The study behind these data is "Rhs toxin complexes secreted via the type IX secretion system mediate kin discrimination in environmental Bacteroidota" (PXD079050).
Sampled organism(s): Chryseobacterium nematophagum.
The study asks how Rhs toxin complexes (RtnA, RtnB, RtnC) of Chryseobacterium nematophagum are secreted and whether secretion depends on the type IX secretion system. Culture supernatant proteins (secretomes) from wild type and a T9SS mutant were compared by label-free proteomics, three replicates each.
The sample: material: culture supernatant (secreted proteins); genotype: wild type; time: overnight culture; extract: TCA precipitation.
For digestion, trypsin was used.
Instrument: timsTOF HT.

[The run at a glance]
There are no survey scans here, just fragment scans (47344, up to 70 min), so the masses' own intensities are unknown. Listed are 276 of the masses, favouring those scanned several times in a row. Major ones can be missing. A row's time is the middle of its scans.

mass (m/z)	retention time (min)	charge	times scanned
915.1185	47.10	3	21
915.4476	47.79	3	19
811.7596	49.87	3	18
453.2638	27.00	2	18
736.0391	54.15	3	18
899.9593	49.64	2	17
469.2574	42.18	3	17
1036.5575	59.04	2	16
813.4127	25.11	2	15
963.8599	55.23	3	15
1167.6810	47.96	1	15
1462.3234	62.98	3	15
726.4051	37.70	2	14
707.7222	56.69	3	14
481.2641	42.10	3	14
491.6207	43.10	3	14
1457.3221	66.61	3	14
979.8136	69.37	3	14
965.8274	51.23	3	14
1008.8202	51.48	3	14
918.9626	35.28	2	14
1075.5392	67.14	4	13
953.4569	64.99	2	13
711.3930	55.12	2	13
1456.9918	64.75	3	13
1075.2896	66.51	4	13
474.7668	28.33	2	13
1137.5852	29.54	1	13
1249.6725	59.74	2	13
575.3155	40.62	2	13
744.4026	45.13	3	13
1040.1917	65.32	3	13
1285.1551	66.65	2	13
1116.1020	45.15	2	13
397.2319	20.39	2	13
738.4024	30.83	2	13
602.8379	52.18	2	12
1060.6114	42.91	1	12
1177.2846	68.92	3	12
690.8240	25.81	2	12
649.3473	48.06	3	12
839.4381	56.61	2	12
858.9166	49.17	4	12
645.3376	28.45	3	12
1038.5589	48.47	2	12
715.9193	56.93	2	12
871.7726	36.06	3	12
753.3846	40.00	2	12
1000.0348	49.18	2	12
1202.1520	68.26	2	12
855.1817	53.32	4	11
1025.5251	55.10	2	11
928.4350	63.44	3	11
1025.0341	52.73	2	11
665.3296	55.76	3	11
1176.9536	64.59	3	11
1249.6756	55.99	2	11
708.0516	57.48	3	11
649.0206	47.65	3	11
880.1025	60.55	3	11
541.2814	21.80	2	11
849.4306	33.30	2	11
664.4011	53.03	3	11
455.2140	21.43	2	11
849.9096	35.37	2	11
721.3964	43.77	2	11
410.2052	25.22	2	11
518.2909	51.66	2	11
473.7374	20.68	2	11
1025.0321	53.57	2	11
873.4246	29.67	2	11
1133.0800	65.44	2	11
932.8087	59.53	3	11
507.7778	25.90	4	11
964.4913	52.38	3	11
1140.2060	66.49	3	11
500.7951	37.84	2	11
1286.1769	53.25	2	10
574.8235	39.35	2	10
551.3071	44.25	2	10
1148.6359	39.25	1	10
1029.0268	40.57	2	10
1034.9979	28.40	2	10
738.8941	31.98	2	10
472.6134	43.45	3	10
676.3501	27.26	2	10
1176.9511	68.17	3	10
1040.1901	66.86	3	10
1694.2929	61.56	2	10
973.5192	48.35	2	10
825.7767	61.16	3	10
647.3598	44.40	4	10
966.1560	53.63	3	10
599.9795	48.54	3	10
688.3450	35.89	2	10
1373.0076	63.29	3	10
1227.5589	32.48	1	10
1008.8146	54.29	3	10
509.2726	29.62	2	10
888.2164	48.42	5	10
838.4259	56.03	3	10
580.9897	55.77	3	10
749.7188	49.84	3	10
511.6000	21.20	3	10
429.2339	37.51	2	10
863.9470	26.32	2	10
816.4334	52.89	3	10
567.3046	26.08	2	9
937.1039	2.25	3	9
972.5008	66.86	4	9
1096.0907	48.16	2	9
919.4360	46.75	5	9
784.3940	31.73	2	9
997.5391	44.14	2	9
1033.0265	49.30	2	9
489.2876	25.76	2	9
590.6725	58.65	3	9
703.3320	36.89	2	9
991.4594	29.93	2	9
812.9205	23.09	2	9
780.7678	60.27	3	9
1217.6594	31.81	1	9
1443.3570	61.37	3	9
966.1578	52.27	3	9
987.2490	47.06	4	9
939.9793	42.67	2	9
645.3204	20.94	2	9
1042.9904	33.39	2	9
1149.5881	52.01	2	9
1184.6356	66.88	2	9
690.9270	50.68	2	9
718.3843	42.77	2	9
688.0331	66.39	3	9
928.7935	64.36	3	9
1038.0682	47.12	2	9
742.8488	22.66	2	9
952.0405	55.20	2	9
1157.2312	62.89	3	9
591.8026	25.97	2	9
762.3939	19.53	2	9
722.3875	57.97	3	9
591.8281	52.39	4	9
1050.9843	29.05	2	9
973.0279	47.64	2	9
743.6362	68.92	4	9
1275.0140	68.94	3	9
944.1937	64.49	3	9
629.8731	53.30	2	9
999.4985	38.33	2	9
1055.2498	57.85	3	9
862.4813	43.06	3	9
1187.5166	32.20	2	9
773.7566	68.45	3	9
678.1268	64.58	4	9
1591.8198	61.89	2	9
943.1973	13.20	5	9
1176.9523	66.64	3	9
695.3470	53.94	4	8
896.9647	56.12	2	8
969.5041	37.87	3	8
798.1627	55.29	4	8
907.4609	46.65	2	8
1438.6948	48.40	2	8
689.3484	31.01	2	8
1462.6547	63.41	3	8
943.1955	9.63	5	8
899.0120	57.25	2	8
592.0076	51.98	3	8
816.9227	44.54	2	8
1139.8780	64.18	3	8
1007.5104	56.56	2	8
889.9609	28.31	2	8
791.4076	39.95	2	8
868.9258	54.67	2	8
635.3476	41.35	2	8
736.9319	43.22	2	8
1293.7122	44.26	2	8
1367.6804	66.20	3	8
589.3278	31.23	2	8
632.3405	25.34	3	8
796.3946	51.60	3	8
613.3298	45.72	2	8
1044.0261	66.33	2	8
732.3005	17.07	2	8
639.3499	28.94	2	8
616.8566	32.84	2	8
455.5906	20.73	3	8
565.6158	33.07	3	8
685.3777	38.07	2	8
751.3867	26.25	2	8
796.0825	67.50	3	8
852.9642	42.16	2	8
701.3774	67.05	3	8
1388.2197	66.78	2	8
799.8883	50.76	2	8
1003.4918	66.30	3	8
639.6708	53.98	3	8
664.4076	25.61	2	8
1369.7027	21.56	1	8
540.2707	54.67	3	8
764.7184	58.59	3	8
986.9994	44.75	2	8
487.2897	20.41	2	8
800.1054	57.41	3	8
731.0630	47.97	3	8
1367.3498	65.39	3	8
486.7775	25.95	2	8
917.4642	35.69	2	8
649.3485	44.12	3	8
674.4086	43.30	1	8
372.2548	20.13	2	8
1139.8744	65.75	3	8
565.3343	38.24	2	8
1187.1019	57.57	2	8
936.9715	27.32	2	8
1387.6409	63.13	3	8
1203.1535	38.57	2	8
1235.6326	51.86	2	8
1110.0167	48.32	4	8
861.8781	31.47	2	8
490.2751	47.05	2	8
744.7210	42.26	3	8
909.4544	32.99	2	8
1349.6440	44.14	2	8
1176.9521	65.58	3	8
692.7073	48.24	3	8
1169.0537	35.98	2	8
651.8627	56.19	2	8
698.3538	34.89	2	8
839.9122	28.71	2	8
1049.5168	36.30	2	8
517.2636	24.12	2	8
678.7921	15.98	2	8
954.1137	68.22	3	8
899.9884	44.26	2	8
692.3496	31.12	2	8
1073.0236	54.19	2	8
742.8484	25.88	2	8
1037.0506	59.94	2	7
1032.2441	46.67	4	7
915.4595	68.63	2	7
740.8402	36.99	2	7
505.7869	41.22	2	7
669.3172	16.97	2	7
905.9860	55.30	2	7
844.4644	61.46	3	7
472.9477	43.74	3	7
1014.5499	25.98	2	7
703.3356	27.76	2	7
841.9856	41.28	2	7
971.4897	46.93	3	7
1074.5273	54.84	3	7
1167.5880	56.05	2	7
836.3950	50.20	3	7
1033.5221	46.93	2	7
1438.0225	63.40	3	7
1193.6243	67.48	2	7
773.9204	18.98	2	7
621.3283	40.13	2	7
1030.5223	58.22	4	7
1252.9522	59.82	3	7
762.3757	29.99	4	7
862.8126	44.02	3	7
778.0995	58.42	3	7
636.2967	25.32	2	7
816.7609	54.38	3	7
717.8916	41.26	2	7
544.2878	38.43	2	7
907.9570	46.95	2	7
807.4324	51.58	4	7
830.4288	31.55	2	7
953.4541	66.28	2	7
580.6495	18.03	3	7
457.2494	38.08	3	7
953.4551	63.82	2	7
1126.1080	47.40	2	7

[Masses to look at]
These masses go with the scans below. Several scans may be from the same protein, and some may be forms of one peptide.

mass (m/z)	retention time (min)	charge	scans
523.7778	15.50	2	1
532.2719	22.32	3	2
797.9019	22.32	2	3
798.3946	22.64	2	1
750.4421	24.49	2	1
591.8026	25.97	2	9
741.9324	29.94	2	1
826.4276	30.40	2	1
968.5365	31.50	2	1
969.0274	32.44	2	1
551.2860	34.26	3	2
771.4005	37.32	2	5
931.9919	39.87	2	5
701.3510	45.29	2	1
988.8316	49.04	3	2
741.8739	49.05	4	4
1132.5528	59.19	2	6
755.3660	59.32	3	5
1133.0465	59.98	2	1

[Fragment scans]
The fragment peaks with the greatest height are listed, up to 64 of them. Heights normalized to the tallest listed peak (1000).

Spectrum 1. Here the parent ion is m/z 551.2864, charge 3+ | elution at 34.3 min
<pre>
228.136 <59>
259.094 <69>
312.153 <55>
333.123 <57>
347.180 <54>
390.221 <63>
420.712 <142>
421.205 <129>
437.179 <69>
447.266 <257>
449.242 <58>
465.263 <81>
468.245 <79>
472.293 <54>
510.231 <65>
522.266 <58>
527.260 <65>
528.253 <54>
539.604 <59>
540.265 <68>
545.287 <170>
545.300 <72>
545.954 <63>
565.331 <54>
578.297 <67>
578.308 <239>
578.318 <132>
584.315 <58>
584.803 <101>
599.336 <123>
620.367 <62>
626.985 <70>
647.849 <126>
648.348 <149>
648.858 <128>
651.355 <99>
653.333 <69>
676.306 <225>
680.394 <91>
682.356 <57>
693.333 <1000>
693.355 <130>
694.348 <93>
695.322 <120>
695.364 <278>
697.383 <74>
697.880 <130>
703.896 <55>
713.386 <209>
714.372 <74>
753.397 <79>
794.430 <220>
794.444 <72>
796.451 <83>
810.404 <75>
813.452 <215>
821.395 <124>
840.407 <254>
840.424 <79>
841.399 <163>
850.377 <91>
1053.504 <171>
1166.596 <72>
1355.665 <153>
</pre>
Interpreted peaks:
internal-IN 228.136
b2 259.094
y4 447.266
b4-H2O 468.245
y9 2+ 527.260
parent-H2O 3+ 545.287
y5 578.308
b5 599.336
y11 2+ 647.849
y11 2+ isotope 648.348
y6-NH3 676.306
y6 693.333
b6-H2O 695.364
y12 2+ 697.383
b6 713.386
y13-NH3 2+ 753.397
b7-H2O 794.444
y7 840.407
y9 1053.504
y10 1166.596
Top candidate: EEVKINVFDMSGKR
ID confidence: 99%
Source protein: T9SS C-terminal target domain-containing protein (D1632_01190, A0A3M7LDK6)

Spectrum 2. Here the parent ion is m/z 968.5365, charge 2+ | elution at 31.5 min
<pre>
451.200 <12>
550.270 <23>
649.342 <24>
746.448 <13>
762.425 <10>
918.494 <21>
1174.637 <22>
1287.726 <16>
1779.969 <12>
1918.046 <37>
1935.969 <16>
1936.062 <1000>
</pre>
Interpreted peaks:
b4 451.200
b5 550.270
b6 649.342
y6 746.448
b7 762.425
y8 918.494
y10 1174.637
y11 1287.726
y15 1779.969
parent 1936.062
Top candidate: GVYMVVIKQGDKIQTEK
ID confidence: 90%
Source protein: T9SS C-terminal target domain-containing protein (D1632_01190, A0A3M7LDK6)

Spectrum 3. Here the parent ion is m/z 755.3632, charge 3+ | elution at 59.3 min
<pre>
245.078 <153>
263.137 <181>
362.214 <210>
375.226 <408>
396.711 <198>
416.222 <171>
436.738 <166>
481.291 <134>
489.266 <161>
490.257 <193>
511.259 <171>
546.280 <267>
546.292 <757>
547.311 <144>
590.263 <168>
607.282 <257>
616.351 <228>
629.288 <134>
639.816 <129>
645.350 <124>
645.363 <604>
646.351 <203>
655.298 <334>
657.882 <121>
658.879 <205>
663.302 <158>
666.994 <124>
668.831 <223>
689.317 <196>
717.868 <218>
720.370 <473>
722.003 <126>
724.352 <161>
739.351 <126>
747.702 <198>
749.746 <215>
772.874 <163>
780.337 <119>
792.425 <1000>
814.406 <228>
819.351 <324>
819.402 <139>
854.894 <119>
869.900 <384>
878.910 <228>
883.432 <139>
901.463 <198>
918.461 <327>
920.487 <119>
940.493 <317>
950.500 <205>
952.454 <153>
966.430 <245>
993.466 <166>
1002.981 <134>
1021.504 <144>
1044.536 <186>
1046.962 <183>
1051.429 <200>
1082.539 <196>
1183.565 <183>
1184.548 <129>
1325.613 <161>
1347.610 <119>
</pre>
Interpreted peaks:
b2 263.137
b3 362.214
y3 375.226
y7 2+ 396.711
y4 489.266
y5 546.292
y6 645.363
b6 720.370
y12 2+ 724.352
y13 2+ 772.874
y7 792.425
y15-NH3 2+ 869.900
b8-NH3 901.463
b8 918.461
y10 1183.565
b11 1325.613
Top candidate: YVVFPNPTYDEFFVGNIDK
ID confidence: 99%
Source protein: T9SS C-terminal target domain-containing protein (D1632_01190, A0A3M7LDK6)

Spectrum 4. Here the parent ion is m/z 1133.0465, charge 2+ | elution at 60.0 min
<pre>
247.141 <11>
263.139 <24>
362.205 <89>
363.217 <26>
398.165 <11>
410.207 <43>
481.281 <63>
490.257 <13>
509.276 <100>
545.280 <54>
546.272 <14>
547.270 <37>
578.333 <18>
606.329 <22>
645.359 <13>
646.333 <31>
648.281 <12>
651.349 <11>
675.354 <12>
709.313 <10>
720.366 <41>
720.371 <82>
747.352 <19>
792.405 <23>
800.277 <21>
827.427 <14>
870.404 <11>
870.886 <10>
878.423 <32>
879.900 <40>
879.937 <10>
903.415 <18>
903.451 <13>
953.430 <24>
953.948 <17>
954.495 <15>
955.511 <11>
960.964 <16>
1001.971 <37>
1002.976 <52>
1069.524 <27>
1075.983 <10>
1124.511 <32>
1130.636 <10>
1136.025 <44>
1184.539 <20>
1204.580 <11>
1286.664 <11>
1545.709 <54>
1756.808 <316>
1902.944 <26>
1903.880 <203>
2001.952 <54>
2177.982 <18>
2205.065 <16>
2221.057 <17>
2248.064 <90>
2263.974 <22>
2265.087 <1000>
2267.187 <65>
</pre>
Compared with scan 3, this peptide measures about 1.01 Da heavier. The peaks in common include scan 3's b2, b3 and b6.
Interpreted peaks:
b2 263.139
b3 362.205
a4 481.281
y4 490.257
b4 509.276
y5 547.270
a5 578.333
b5 606.329
y6 646.333
b6 720.371
y15-NH3 2+ 870.404
y17 2+ 1001.971
y9 1069.524
parent-NH3 2+ 1124.511
y10 1184.539
y13 1545.709
y15 1756.808
y16 1903.880
parent 2265.087
Top candidate: YVVFPNPTYDEFFVGN[+0.9840]IDK
ID confidence: 90%
Source protein: T9SS C-terminal target domain-containing protein (D1632_01190, A0A3M7LDK6)

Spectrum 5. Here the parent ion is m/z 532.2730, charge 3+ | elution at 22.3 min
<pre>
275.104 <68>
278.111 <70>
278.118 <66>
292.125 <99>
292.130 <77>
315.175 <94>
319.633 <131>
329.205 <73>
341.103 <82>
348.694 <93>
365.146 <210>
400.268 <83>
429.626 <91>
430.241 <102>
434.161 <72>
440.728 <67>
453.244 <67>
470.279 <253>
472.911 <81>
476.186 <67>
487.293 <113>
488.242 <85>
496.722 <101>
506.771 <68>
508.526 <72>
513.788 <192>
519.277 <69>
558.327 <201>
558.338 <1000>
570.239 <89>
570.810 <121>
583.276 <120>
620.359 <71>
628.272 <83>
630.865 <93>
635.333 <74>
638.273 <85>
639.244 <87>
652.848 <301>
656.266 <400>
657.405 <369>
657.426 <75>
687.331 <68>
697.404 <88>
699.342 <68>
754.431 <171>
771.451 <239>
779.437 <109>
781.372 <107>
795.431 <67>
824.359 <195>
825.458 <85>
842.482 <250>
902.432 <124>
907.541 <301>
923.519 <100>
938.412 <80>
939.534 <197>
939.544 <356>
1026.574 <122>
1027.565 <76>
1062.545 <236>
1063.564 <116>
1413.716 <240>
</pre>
Interpreted peaks:
b2-NH3 275.104
internal-YN 278.111
b2 292.130
y6 2+ 329.205
internal-YNS 365.146
y3 400.268
internal-PANVA 453.244
y9 2+ 470.279
y4 487.293
y10 2+ 513.788
y5 558.338
y11 2+ 570.810
a5 628.272
b5-NH3 639.244
b5 656.266
y6 657.405
y7-NH3 754.431
y7 771.451
b7 824.359
y8-NH3 825.458
y8 842.482
b8 938.412
y9 939.534
y10 1026.574
y13-H2O 1413.716
Top candidate: YQYNSPANVASRPK
ID confidence: 99%
Source protein: T9SS C-terminal target domain-containing protein (D1632_01190, A0A3M7LDK6)

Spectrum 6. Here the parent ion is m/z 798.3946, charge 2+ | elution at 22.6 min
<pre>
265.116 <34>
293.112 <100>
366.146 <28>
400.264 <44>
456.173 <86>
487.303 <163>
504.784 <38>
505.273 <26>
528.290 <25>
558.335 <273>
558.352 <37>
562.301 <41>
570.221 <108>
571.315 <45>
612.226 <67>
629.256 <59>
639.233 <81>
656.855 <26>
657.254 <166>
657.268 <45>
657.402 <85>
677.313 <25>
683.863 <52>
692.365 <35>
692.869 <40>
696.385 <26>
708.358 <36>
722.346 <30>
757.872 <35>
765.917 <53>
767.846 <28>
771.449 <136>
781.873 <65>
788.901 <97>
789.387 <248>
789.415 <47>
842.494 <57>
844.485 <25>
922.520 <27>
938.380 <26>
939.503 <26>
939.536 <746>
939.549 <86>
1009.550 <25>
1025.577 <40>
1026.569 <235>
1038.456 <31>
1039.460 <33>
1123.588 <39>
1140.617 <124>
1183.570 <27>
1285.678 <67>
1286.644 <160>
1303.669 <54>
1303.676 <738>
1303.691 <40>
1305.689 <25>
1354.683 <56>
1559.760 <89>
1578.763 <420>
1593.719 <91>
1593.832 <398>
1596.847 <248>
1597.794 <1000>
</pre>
Compared with scan 5, this peptide measures about 0.98 Da heavier. Shared peaks include scan 5's y3, y4, y5, y6, y7, y8, y9 and y10. Shifted by that mass: that scan's b2 to 293.112, b5 to 657.254.
Interpreted peaks:
a2 265.116
b2 293.112
y3 400.264
b3 456.173
y4 487.303
y10-H2O 2+ 504.784
y10-NH3 2+ 505.273
y5 558.335
y11-NH3 2+ 562.301
b4 570.221
a5 629.256
b5-H2O 639.233
b5 657.254
y6 657.402
y13-NH3 2+ 708.358
y7 771.449
parent-H2O 2+ 789.387
y8 842.494
y9-NH3 922.520
y9 939.536
y10-NH3 1009.550
y10 1026.569
b9 1038.456
b9 isotope 1039.460
y11-NH3 1123.588
y11 1140.617
y12-H2O 1285.678
y12-NH3 1286.644
y12 1303.676
Top candidate: YQ[+0.9840]YNSPANVASRPK
ID confidence: 95%
Source protein: T9SS C-terminal target domain-containing protein (D1632_01190, A0A3M7LDK6)

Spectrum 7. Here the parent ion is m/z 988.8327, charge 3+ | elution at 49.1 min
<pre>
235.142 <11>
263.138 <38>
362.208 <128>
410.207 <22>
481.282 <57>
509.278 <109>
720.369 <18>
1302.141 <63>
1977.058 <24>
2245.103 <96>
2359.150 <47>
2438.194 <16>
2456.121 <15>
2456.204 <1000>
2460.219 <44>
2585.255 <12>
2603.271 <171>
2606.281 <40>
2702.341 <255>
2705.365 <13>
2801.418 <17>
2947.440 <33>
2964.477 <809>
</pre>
Compared with scan 3, the neutral mass is about 700.41 Da heavier. Shared peaks include scan 3's b2, b3 and b6.
Interpreted peaks:
a2 235.142
b2 263.138
b3 362.208
internal-PNPT 410.207
a4 481.282
b4 509.278
b6 720.369
y22 2+ 1302.141
y19 2245.103
y20 2359.150
y21-H2O 2438.194
y21 2456.204
y22-H2O 2585.255
y22 2603.271
y23 2702.341
y24 2801.418
parent 2964.477
Top candidate: YVVFPNPTYDEFFVGNIDKSKEEVK
ID confidence: 90%
Source protein: T9SS C-terminal target domain-containing protein (D1632_01190, A0A3M7LDK6)

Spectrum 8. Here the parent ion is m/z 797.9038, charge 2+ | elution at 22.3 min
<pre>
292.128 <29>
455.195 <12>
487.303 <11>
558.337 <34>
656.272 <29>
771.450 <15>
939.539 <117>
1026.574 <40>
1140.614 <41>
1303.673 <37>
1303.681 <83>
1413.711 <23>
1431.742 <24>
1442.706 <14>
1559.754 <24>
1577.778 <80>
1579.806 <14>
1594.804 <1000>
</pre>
Same neutral mass as scan 5, at another charge and at about the same time. Recurring here: that scan's b2, b5, y4, y5, y7, y9 and y10.
Interpreted peaks:
b2 292.128
b3 455.195
y4 487.303
y5 558.337
b5 656.272
y7 771.450
y9 939.539
y10 1026.574
y11 1140.614
y12 1303.673
y13-H2O 1413.711
y13 1431.742
parent 1594.804
Top candidate: YQYNSPANVASRPK
ID confidence: 99%
Source protein: T9SS C-terminal target domain-containing protein (D1632_01190, A0A3M7LDK6)

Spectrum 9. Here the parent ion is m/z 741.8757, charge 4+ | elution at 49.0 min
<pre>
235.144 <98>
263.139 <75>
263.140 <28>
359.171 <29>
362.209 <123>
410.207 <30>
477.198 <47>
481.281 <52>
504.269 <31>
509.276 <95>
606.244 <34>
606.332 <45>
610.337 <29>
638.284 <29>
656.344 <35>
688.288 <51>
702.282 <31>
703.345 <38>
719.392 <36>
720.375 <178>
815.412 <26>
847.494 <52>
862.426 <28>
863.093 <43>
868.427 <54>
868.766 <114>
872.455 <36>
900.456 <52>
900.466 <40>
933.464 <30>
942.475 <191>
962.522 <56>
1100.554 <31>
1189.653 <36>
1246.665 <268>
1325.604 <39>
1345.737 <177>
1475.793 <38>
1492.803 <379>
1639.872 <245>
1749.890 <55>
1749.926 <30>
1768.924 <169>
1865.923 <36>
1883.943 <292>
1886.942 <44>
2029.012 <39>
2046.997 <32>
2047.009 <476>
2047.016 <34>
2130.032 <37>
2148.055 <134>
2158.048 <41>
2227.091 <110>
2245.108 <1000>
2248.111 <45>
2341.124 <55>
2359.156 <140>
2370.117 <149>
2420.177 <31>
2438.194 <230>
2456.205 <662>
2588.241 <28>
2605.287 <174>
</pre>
The same neutral mass as scan 7, at another charge and at about the same time. Shared peaks include scan 7's b2, b3, b4, b6, y19, y20 and y21.
Interpreted peaks:
a2 235.144
b2 263.139
internal-FPN 359.171
b3 362.209
internal-PNPT 410.207
internal-PTYD 477.198
a4 481.281
y4 504.269
b4 509.276
internal-PTYDE 606.244
b5 606.332
b6-NH3 703.345
y6 719.392
b6 720.375
y7 847.494
y22 3+ 868.427
y22 3+ isotope 868.766
b8-H2O 900.466
y16-H2O 2+ 933.464
y16 2+ 942.475
y8 962.522
y10 1189.653
y11 1246.665
b11 1325.604
y12 1345.737
y13-NH3 1475.793
y13 1492.803
y14 1639.872
y15 1768.924
y16-H2O 1865.923
y16 1883.943
y17-H2O 2029.012
y17 2046.997
y18-H2O 2130.032
y18 2148.055
y19-H2O 2227.091
y19 2245.108
y20-H2O 2341.124
y20 2359.156
y21-H2O 2438.194
y21 2456.205
Top candidate: YVVFPNPTYDEFFVGNIDKSKEEVK
ID confidence: 99%
Source protein: T9SS C-terminal target domain-containing protein (D1632_01190, A0A3M7LDK6)

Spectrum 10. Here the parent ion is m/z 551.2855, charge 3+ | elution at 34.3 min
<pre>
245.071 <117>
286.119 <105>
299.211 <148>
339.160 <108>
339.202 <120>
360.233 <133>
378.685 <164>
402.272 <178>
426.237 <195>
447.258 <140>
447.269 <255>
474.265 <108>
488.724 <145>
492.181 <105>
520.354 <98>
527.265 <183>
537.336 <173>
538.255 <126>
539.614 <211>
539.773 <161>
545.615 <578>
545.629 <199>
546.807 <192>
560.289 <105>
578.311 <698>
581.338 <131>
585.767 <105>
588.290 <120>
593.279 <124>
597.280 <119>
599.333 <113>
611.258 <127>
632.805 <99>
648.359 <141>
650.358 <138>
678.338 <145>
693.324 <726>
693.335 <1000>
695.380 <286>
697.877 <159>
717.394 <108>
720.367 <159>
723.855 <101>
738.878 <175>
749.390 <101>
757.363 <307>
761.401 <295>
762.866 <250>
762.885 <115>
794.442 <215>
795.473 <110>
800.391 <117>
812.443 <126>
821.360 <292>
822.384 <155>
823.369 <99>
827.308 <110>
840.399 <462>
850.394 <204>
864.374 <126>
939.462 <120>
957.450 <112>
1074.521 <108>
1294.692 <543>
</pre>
The same precursor as scan 1 and at about the same time. Recurring here: scan 1's b5, y4, y5, y6, y7 and y9 2+.
Interpreted peaks:
y3 360.233
y4 447.269
y9 2+ 527.265
parent-NH3 3+ 545.615
y5-H2O 560.289
y5 578.311
b5-H2O 581.338
b5 599.333
y6 693.335
b6-H2O 695.380
b7-H2O 794.442
b7 812.443
y7-H2O 822.384
y7-NH3 823.369
y7 840.399
y8 939.462
y11 1294.692
Top candidate: EEVKINVFDMSGKR
ID confidence: 99%
Source protein: T9SS C-terminal target domain-containing protein (D1632_01190, A0A3M7LDK6)

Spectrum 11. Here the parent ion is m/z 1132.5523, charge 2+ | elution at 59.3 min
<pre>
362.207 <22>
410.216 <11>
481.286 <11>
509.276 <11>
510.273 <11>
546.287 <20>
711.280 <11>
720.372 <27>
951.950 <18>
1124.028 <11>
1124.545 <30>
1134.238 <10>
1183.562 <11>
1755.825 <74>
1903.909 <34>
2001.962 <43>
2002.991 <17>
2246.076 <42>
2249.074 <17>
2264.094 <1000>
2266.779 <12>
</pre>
The same neutral mass as scan 3, at another charge and at about the same time. Recurring here: scan 3's b3, b6, y5 and y10.
Interpreted peaks:
b3 362.207
b4 509.276
y5 546.287
b6 720.372
y16 2+ 951.950
parent-NH3 2+ 1124.028
y10 1183.562
y15 1755.825
y17 2001.962
parent 2264.094
Top candidate: YVVFPNPTYDEFFVGNIDK
ID confidence: 90%
Source protein: T9SS C-terminal target domain-containing protein (D1632_01190, A0A3M7LDK6)

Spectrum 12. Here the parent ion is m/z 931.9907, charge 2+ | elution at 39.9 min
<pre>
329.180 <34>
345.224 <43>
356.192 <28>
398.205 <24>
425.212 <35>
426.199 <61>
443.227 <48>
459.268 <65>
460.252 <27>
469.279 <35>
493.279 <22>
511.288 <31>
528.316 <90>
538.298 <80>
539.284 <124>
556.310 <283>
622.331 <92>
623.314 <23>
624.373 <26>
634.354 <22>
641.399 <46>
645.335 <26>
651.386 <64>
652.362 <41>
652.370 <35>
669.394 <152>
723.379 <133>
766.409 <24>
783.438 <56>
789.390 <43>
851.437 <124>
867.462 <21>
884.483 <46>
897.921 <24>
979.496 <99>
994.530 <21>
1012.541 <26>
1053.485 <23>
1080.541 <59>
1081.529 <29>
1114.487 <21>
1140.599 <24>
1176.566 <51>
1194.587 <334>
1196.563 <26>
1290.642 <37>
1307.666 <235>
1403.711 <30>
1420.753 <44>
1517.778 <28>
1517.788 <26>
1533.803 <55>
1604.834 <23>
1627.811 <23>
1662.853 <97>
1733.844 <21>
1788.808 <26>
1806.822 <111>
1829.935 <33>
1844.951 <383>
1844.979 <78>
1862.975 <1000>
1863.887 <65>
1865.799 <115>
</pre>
Interpreted peaks:
b4 329.180
y3 345.224
internal-LGAN 356.192
b5-H2O 425.212
b5-NH3 426.199
b5 443.227
y4 459.268
a6 528.316
b6-H2O 538.298
b6-NH3 539.284
b6 556.310
y5 622.331
a7 641.399
y11-H2O 2+ 645.335
b7-H2O 651.386
b7-NH3 652.370
b7 669.394
y6 723.379
b8-NH3 766.409
b8 783.438
y7 851.437
b9-NH3 867.462
b9 884.483
y8 979.496
b10-H2O 994.530
b10 1012.541
y9 1080.541
b11 1140.599
y10-H2O 1176.566
y10 1194.587
y11-NH3 1290.642
y11 1307.666
y12 1420.753
y13-NH3 1517.778
y15 1662.853
parent 1862.975
Top candidate: SLGANIINTQQTYNGLR
ID confidence: 99%
Source protein: T9SS C-terminal target domain-containing protein (D1632_01190, A0A3M7LDK6)

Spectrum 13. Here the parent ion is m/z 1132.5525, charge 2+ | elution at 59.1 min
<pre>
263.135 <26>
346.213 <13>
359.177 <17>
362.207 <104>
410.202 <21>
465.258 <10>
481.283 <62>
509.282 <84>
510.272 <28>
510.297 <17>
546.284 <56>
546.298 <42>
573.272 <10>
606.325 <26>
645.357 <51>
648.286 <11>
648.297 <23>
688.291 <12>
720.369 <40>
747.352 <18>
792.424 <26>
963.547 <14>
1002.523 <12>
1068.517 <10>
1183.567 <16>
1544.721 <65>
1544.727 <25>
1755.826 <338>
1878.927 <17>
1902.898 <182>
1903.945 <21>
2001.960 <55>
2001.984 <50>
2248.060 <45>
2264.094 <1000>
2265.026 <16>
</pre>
The same precursor as scan 11 and at about the same time. Shared peaks include scan 11's b3, b4, b6, y5, y10, y15 and y17.
Interpreted peaks:
b2 263.135
internal-VVF 346.213
b3 362.207
internal-PNPT 410.202
a4 481.283
b4 509.282
y5 546.284
b5 606.325
y6 645.357
internal-PNPTYD 688.291
b6 720.369
y7 792.424
y9 1068.517
y10 1183.567
y13 1544.727
y15 1755.826
y16 1902.898
y17 2001.960
parent 2264.094
Top candidate: YVVFPNPTYDEFFVGNIDK
ID confidence: 99%
Source protein: T9SS C-terminal target domain-containing protein (D1632_01190, A0A3M7LDK6)

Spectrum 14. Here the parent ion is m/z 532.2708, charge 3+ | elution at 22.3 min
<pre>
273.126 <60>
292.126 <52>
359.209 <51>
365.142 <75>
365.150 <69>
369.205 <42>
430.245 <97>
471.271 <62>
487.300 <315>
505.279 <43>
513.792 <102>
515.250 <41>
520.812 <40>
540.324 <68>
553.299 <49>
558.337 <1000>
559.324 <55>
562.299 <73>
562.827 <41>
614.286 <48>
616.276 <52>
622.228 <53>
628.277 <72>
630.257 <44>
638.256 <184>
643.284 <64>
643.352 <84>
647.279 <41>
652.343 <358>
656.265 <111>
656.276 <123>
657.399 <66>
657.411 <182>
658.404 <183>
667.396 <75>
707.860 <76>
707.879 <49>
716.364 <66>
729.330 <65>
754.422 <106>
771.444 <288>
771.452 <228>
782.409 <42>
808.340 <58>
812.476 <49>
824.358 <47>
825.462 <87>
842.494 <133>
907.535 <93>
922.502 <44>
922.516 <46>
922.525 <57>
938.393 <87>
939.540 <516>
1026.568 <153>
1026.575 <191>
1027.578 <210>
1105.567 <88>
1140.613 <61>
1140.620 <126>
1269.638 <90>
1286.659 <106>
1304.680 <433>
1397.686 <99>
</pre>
The same neutral mass as scan 8, at another charge and at about the same time. Recurring here: scan 8's b2, b5, y4, y5, y7, y9, y10 and y11.
Interpreted peaks:
b2 292.126
y4 487.300
y10-NH3 2+ 505.279
y10 2+ 513.792
y5-H2O 540.324
y5 558.337
y11-NH3 2+ 562.299
a5 628.277
b5-H2O 638.256
y12 2+ 652.343
b5 656.265
y6 657.399
y13-NH3 2+ 707.860
y13 2+ 716.364
y7-NH3 754.422
y7 771.444
b7 824.358
y8-NH3 825.462
y8 842.494
y9-NH3 922.516
b8 938.393
y9 939.540
y10 1026.568
y11 1140.613
y12-NH3 1286.659
Top candidate: YQYNSPANVASRPK
ID confidence: 99%
Source protein: T9SS C-terminal target domain-containing protein (D1632_01190, A0A3M7LDK6)

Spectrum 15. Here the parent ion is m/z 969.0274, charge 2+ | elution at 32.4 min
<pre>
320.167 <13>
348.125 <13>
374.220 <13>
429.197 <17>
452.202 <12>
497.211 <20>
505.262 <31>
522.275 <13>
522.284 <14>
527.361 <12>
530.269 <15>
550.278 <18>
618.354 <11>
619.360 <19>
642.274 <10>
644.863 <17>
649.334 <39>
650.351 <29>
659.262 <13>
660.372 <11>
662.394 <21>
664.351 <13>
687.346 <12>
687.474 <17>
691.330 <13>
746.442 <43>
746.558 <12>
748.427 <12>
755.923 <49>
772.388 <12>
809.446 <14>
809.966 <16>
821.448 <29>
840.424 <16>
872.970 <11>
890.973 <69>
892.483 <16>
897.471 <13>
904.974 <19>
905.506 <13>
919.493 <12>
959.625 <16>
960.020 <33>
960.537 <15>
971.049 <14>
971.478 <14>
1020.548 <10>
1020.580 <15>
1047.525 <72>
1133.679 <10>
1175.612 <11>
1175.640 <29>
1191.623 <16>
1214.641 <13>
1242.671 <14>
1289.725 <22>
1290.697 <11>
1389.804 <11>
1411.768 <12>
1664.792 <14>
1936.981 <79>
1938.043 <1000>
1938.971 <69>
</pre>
Against scan 2, this peptide measures about 0.98 Da heavier. Recurring here: scan 2's b5, b6 and y6. Shifted by that mass: scan 2's y10 to 1175.640.
Interpreted peaks:
b3 320.167
y4 505.262
a5 522.275
b5 550.278
y5 618.354
y11 2+ 644.863
b6 649.334
y6 746.442
y14 2+ 809.446
y15 2+ 890.973
parent-H2O 2+ 960.020
y9 1047.525
y10 1175.640
b11 1191.623
Top candidate: GVYMVVIKQ[+0.9840]GDKIQTEK
ID confidence: 95%
Source protein: T9SS C-terminal target domain-containing protein (D1632_01190, A0A3M7LDK6)

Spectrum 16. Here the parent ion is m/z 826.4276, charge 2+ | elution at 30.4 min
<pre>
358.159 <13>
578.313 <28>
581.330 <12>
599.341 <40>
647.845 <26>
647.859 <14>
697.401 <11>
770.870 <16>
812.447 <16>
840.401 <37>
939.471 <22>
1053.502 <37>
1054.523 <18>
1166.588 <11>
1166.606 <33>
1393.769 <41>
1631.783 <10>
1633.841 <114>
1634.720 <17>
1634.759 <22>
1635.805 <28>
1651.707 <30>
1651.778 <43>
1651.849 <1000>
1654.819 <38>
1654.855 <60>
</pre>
Same neutral mass as scan 1, in a different charge state, but 4 min earlier. Recurring here: scan 1's b5, y5, y7, y9, y10 and y11 2+.
Interpreted peaks:
b3 358.159
y5 578.313
b5-H2O 581.330
b5 599.341
y11 2+ 647.845
b7 812.447
y7 840.401
y8 939.471
y9 1053.502
y10 1166.606
y12 1393.769
parent 1651.849
Top candidate: EEVKINVFDMSGKR
ID confidence: 99%
Source protein: T9SS C-terminal target domain-containing protein (D1632_01190, A0A3M7LDK6)

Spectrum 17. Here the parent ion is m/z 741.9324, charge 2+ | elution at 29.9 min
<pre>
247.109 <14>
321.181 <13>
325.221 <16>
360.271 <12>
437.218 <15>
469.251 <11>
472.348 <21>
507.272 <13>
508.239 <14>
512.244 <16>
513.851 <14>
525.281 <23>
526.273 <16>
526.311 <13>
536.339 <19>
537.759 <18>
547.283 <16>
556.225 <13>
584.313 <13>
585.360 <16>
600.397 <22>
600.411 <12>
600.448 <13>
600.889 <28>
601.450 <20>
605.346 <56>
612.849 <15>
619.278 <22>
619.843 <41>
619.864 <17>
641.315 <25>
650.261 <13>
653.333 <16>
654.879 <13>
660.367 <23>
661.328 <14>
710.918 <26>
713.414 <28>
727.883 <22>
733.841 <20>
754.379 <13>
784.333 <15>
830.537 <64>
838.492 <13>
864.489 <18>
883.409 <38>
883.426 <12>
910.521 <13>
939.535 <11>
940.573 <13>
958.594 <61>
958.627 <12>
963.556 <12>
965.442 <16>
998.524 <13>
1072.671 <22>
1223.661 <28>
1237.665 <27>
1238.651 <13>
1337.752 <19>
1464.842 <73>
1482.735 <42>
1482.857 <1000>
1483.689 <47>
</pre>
Interpreted peaks:
y4 472.348
b5-NH3 508.239
y9 2+ 536.339
y10 2+ 600.397
y5 600.448
b6 653.333
b12-NH3 2+ 660.367
b7 754.379
y7 830.537
b8 883.409
y8-H2O 940.573
y8 958.594
b11 1237.665
parent 1482.857
Top candidate: [-17.0265]-QGDKIQTEKLIVK
ID confidence: 90%
Source protein: T9SS C-terminal target domain-containing protein (D1632_01190, A0A3M7LDK6)

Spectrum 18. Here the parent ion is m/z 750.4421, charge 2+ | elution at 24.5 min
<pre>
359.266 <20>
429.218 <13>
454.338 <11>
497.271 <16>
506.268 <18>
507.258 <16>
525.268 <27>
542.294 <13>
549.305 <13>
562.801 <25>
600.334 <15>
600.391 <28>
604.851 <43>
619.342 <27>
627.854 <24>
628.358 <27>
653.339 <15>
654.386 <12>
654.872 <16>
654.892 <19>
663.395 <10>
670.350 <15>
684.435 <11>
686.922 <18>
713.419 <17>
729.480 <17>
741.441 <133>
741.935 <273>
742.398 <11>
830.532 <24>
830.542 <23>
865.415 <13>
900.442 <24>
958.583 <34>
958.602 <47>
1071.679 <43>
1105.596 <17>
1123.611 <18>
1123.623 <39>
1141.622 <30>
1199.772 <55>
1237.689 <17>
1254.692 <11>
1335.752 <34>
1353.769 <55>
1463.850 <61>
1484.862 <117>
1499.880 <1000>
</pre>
Relative to scan 17, this peptide measures about 17.02 Da heavier. Recurring here: scan 17's y7, y8 and y10 2+. Moved by the same mass: that scan's b6 to 670.350, b8 to 900.442, b11 to 1254.692.
Interpreted peaks:
y3 359.266
y4-H2O 454.338
b5-NH3 525.268
b5 542.294
b10-NH3 2+ 562.801
y10 2+ 600.391
b11-NH3 2+ 619.342
b11 2+ 627.854
b11 2+ isotope 628.358
b6 670.350
y6 729.480
parent-H2O 2+ 741.441
parent-NH3 2+ 741.935
y7 830.532
b8 900.442
y8 958.602
y9 1071.679
b10-H2O 1123.611
b10 1141.622
y10 1199.772
b11-NH3 1237.689
b11 1254.692
b12-H2O 1335.752
b12 1353.769
parent 1499.880
Top candidate: QGDKIQTEKLIVK
ID confidence: 99%
Source protein: T9SS C-terminal target domain-containing protein (D1632_01190, A0A3M7LDK6)

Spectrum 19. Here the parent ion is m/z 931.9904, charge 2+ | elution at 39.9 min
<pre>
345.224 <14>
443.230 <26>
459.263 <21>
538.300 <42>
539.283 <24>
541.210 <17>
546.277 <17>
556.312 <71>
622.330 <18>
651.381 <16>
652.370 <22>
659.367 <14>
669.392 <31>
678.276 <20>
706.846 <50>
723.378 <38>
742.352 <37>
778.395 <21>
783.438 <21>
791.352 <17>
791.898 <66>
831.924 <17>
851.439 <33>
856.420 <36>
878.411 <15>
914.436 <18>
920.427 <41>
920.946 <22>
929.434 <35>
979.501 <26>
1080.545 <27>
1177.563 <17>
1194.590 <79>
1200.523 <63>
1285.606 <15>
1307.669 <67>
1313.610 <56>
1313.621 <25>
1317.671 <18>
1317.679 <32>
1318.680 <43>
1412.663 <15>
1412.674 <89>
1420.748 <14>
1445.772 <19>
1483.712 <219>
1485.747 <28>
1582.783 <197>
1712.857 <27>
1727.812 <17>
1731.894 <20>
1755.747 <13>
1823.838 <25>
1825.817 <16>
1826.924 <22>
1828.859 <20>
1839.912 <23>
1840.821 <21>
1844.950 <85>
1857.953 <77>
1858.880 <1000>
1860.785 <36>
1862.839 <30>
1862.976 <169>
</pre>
Same precursor as scan 12 and at about the same time. The peaks in common include that scan's y5, y6, y7, y8, y9, y10, y11 and y12.
Interpreted peaks:
y3 345.224
b5 443.230
y4 459.263
b6-H2O 538.300
b6-NH3 539.283
b6 556.312
y5 622.330
b7-H2O 651.381
b7-NH3 652.370
b7 669.392
y6 723.378
b8 783.438
y15 2+ 831.924
y7 851.439
y8 979.501
y9 1080.545
y10-NH3 1177.563
y10 1194.590
y11 1307.669
y12 1420.748
parent 1862.976
Top candidate: SLGANIINTQQTYNGLR
ID confidence: 99%
Source protein: T9SS C-terminal target domain-containing protein (D1632_01190, A0A3M7LDK6)

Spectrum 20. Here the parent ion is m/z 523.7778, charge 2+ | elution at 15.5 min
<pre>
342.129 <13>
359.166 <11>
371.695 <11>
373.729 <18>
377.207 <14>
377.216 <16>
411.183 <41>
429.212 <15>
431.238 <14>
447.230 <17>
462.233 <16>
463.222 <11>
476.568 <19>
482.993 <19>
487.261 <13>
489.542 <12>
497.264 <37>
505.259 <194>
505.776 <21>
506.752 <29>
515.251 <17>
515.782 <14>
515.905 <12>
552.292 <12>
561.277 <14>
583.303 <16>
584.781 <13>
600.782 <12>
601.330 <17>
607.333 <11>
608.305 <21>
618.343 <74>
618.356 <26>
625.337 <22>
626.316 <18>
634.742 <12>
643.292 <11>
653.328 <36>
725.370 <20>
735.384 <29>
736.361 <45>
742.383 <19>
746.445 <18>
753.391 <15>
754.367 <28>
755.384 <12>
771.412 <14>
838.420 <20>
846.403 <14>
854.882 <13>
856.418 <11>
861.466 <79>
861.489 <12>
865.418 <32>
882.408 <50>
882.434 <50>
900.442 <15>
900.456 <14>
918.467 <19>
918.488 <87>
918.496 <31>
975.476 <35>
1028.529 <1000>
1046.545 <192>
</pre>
Relative to scan 18, the neutral mass is about 453.33 Da lighter. Shared peaks include scan 18's b8. Moved by the same mass, divided by the ion's charge: that scan's y7 to 377.207 (y3 here), y9 to 618.343 (y5 here), y10 to 746.445 (y6 here), y10 2+ to 373.729 (y6 2+ here).
Interpreted peaks:
y6 2+ 373.729
y3 377.207
b4 429.212
y7 2+ 431.238
y4 505.259
y5-NH3 601.330
y5 618.343
b6-NH3 653.328
y6 746.445
b7-H2O 753.391
b7-NH3 754.367
b7 771.412
y7 861.466
b8-H2O 882.434
b8 900.442
y8 918.488
parent 1046.545
Top candidate: QGDKIQTEK
ID confidence: 99%
Source protein: T9SS C-terminal target domain-containing protein (D1632_01190, A0A3M7LDK6)

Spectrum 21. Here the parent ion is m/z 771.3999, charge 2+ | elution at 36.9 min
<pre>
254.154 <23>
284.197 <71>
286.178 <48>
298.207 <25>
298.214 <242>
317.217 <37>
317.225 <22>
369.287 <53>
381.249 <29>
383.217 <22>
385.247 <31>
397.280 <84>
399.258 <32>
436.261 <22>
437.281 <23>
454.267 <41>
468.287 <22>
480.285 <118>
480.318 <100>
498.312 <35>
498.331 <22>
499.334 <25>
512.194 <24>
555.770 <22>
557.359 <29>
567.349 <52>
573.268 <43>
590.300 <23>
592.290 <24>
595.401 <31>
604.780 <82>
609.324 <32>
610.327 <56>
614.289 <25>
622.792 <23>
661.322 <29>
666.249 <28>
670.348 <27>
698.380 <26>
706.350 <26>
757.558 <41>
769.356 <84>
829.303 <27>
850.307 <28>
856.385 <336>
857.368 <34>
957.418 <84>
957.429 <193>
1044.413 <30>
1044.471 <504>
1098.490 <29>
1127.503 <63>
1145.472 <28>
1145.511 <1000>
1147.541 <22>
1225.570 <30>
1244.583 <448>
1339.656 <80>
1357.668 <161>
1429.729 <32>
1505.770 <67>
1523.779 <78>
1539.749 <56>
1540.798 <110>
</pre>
Interpreted peaks:
internal-AIV 284.197
b3 298.214
y3 317.217
a4 369.287
internal-AIVT 385.247
b4 397.280
y4 480.285
b5-H2O 480.318
b5 498.331
b6-H2O 567.349
y10 2+ 573.268
y5-NH3 592.290
y5 609.324
y11-NH3 2+ 614.289
y11 2+ 622.792
y13-NH3 2+ 706.350
y6 769.356
y7 856.385
y8 957.429
y9 1044.471
y10-H2O 1127.503
y10 1145.511
b11 1225.570
y11 1244.583
y12-H2O 1339.656
y12 1357.668
Top candidate: IAIVTSTSC[+57.0215]EYGLK
ID confidence: 99%
Source protein: T9SS C-terminal target domain-containing protein (D1632_01190, A0A3M7LDK6)

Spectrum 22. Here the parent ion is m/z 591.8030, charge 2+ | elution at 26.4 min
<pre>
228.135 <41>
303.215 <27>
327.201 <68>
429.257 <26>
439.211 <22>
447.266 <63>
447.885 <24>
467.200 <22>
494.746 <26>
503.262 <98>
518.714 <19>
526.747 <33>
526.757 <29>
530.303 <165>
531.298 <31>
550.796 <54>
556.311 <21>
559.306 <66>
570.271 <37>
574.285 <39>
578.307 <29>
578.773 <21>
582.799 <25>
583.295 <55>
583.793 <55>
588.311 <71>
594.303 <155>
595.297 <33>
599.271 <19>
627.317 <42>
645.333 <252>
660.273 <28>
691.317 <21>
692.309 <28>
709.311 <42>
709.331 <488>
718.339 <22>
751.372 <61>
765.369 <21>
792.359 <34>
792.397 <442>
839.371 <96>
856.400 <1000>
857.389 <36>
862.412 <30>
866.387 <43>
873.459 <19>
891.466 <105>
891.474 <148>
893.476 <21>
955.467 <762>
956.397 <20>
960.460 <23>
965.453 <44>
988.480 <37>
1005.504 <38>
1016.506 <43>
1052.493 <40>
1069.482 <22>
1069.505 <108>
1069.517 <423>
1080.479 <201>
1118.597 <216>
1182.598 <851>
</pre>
Interpreted peaks:
b2 228.135
y2 303.215
b3 327.201
y4-H2O 429.257
y4 447.266
y9-NH3 2+ 526.747
y5-CH4SO 530.303
parent-H2O 2+ 582.799
parent-NH3 2+ 583.295
parent-NH3 2+ isotope 583.793
y5 594.303
y6-CH4SO 645.333
y6-H2O 691.317
y6-NH3 692.309
y6 709.331
y7-CH4SO 792.397
y7-NH3 839.371
y7 856.400
y8-CH4SO 891.466
y8 955.467
y9-NH3 1052.493
y9 1069.505
parent 1182.598
Top candidate: INVFDM[+15.9949]SGKR
ID confidence: 99%
Source protein: T9SS C-terminal target domain-containing protein (D1632_01190, A0A3M7LDK6)

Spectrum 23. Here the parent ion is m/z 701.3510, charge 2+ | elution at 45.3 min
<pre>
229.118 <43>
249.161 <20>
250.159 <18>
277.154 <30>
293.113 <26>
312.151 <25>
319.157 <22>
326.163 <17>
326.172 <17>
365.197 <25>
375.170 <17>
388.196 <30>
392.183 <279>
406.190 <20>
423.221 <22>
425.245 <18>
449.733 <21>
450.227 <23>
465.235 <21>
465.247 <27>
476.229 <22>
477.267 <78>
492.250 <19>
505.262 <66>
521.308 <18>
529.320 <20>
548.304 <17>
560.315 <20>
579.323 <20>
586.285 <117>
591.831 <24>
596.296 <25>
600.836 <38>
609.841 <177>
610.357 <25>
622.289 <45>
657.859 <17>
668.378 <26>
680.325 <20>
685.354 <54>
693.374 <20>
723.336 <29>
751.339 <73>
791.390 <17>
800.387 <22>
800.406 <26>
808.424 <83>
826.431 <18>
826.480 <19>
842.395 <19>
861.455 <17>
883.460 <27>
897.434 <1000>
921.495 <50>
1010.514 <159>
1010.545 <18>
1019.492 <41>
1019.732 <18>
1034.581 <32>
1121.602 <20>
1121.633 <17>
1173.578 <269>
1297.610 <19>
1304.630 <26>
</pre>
Interpreted peaks:
b2 229.118
internal-YL-CO 249.161
internal-YL 277.154
internal-EY 293.113
internal-LPD 326.172
b3 392.183
y3-NH3 406.190
y3 423.221
a4 477.267
b4 505.262
y4 586.285
internal-PDVYF 622.289
y5 685.354
y6 800.387
y7 897.434
y8 1010.514
y9 1173.578
Top candidate: VEYLPDVYFEK
ID confidence: 99%
Source protein: T9SS C-terminal target domain-containing protein (D1632_01190, A0A3M7LDK6)

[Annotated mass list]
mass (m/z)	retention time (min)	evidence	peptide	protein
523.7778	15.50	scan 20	QGDKIQTEK	T9SS C-terminal target domain-containing protein (A0A3M7LDK6)
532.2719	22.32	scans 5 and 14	YQYNSPANVASRPK	T9SS C-terminal target domain-containing protein (A0A3M7LDK6)
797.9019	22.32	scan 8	YQYNSPANVASRPK	T9SS C-terminal target domain-containing protein (A0A3M7LDK6)
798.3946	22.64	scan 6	YQ[+0.9840]YNSPANVASRPK	T9SS C-terminal target domain-containing protein (A0A3M7LDK6)
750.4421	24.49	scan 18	QGDKIQTEKLIVK	T9SS C-terminal target domain-containing protein (A0A3M7LDK6)
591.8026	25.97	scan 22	INVFDM[+15.9949]SGKR	T9SS C-terminal target domain-containing protein (A0A3M7LDK6)
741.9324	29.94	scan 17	[-17.0265]-QGDKIQTEKLIVK	T9SS C-terminal target domain-containing protein (A0A3M7LDK6)
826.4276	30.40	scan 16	EEVKINVFDMSGKR	T9SS C-terminal target domain-containing protein (A0A3M7LDK6)
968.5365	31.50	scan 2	GVYMVVIKQGDKIQTEK	T9SS C-terminal target domain-containing protein (A0A3M7LDK6)
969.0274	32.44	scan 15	GVYMVVIKQ[+0.9840]GDKIQTEK	T9SS C-terminal target domain-containing protein (A0A3M7LDK6)
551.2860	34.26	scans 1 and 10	EEVKINVFDMSGKR	T9SS C-terminal target domain-containing protein (A0A3M7LDK6)
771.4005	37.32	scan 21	IAIVTSTSC[+57.0215]EYGLK	T9SS C-terminal target domain-containing protein (A0A3M7LDK6)
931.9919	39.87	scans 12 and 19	SLGANIINTQQTYNGLR	T9SS C-terminal target domain-containing protein (A0A3M7LDK6)
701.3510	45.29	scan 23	VEYLPDVYFEK	T9SS C-terminal target domain-containing protein (A0A3M7LDK6)
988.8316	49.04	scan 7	YVVFPNPTYDEFFVGNIDKSKEEVK	T9SS C-terminal target domain-containing protein (A0A3M7LDK6)
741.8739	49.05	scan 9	YVVFPNPTYDEFFVGNIDKSKEEVK	T9SS C-terminal target domain-containing protein (A0A3M7LDK6)
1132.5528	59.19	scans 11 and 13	YVVFPNPTYDEFFVGNIDK	T9SS C-terminal target domain-containing protein (A0A3M7LDK6)
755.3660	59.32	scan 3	YVVFPNPTYDEFFVGNIDK	T9SS C-terminal target domain-containing protein (A0A3M7LDK6)
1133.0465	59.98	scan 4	YVVFPNPTYDEFFVGN[+0.9840]IDK	T9SS C-terminal target domain-containing protein (A0A3M7LDK6)

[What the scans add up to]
- Scans 1, 2, 3, 4, 5, 6, 7, 8, 9, 10, 11, 12, 13, 14, 15, 16, 17, 18, 19, 20, 21, 22 and 23: 11 peptides of T9SS C-terminal target domain-containing protein (D1632_01190, A0A3M7LDK6). These scans cover residues 57-73, 128-138, 406-419, 462-475, 779-813 and 835-855 of its 855 residues.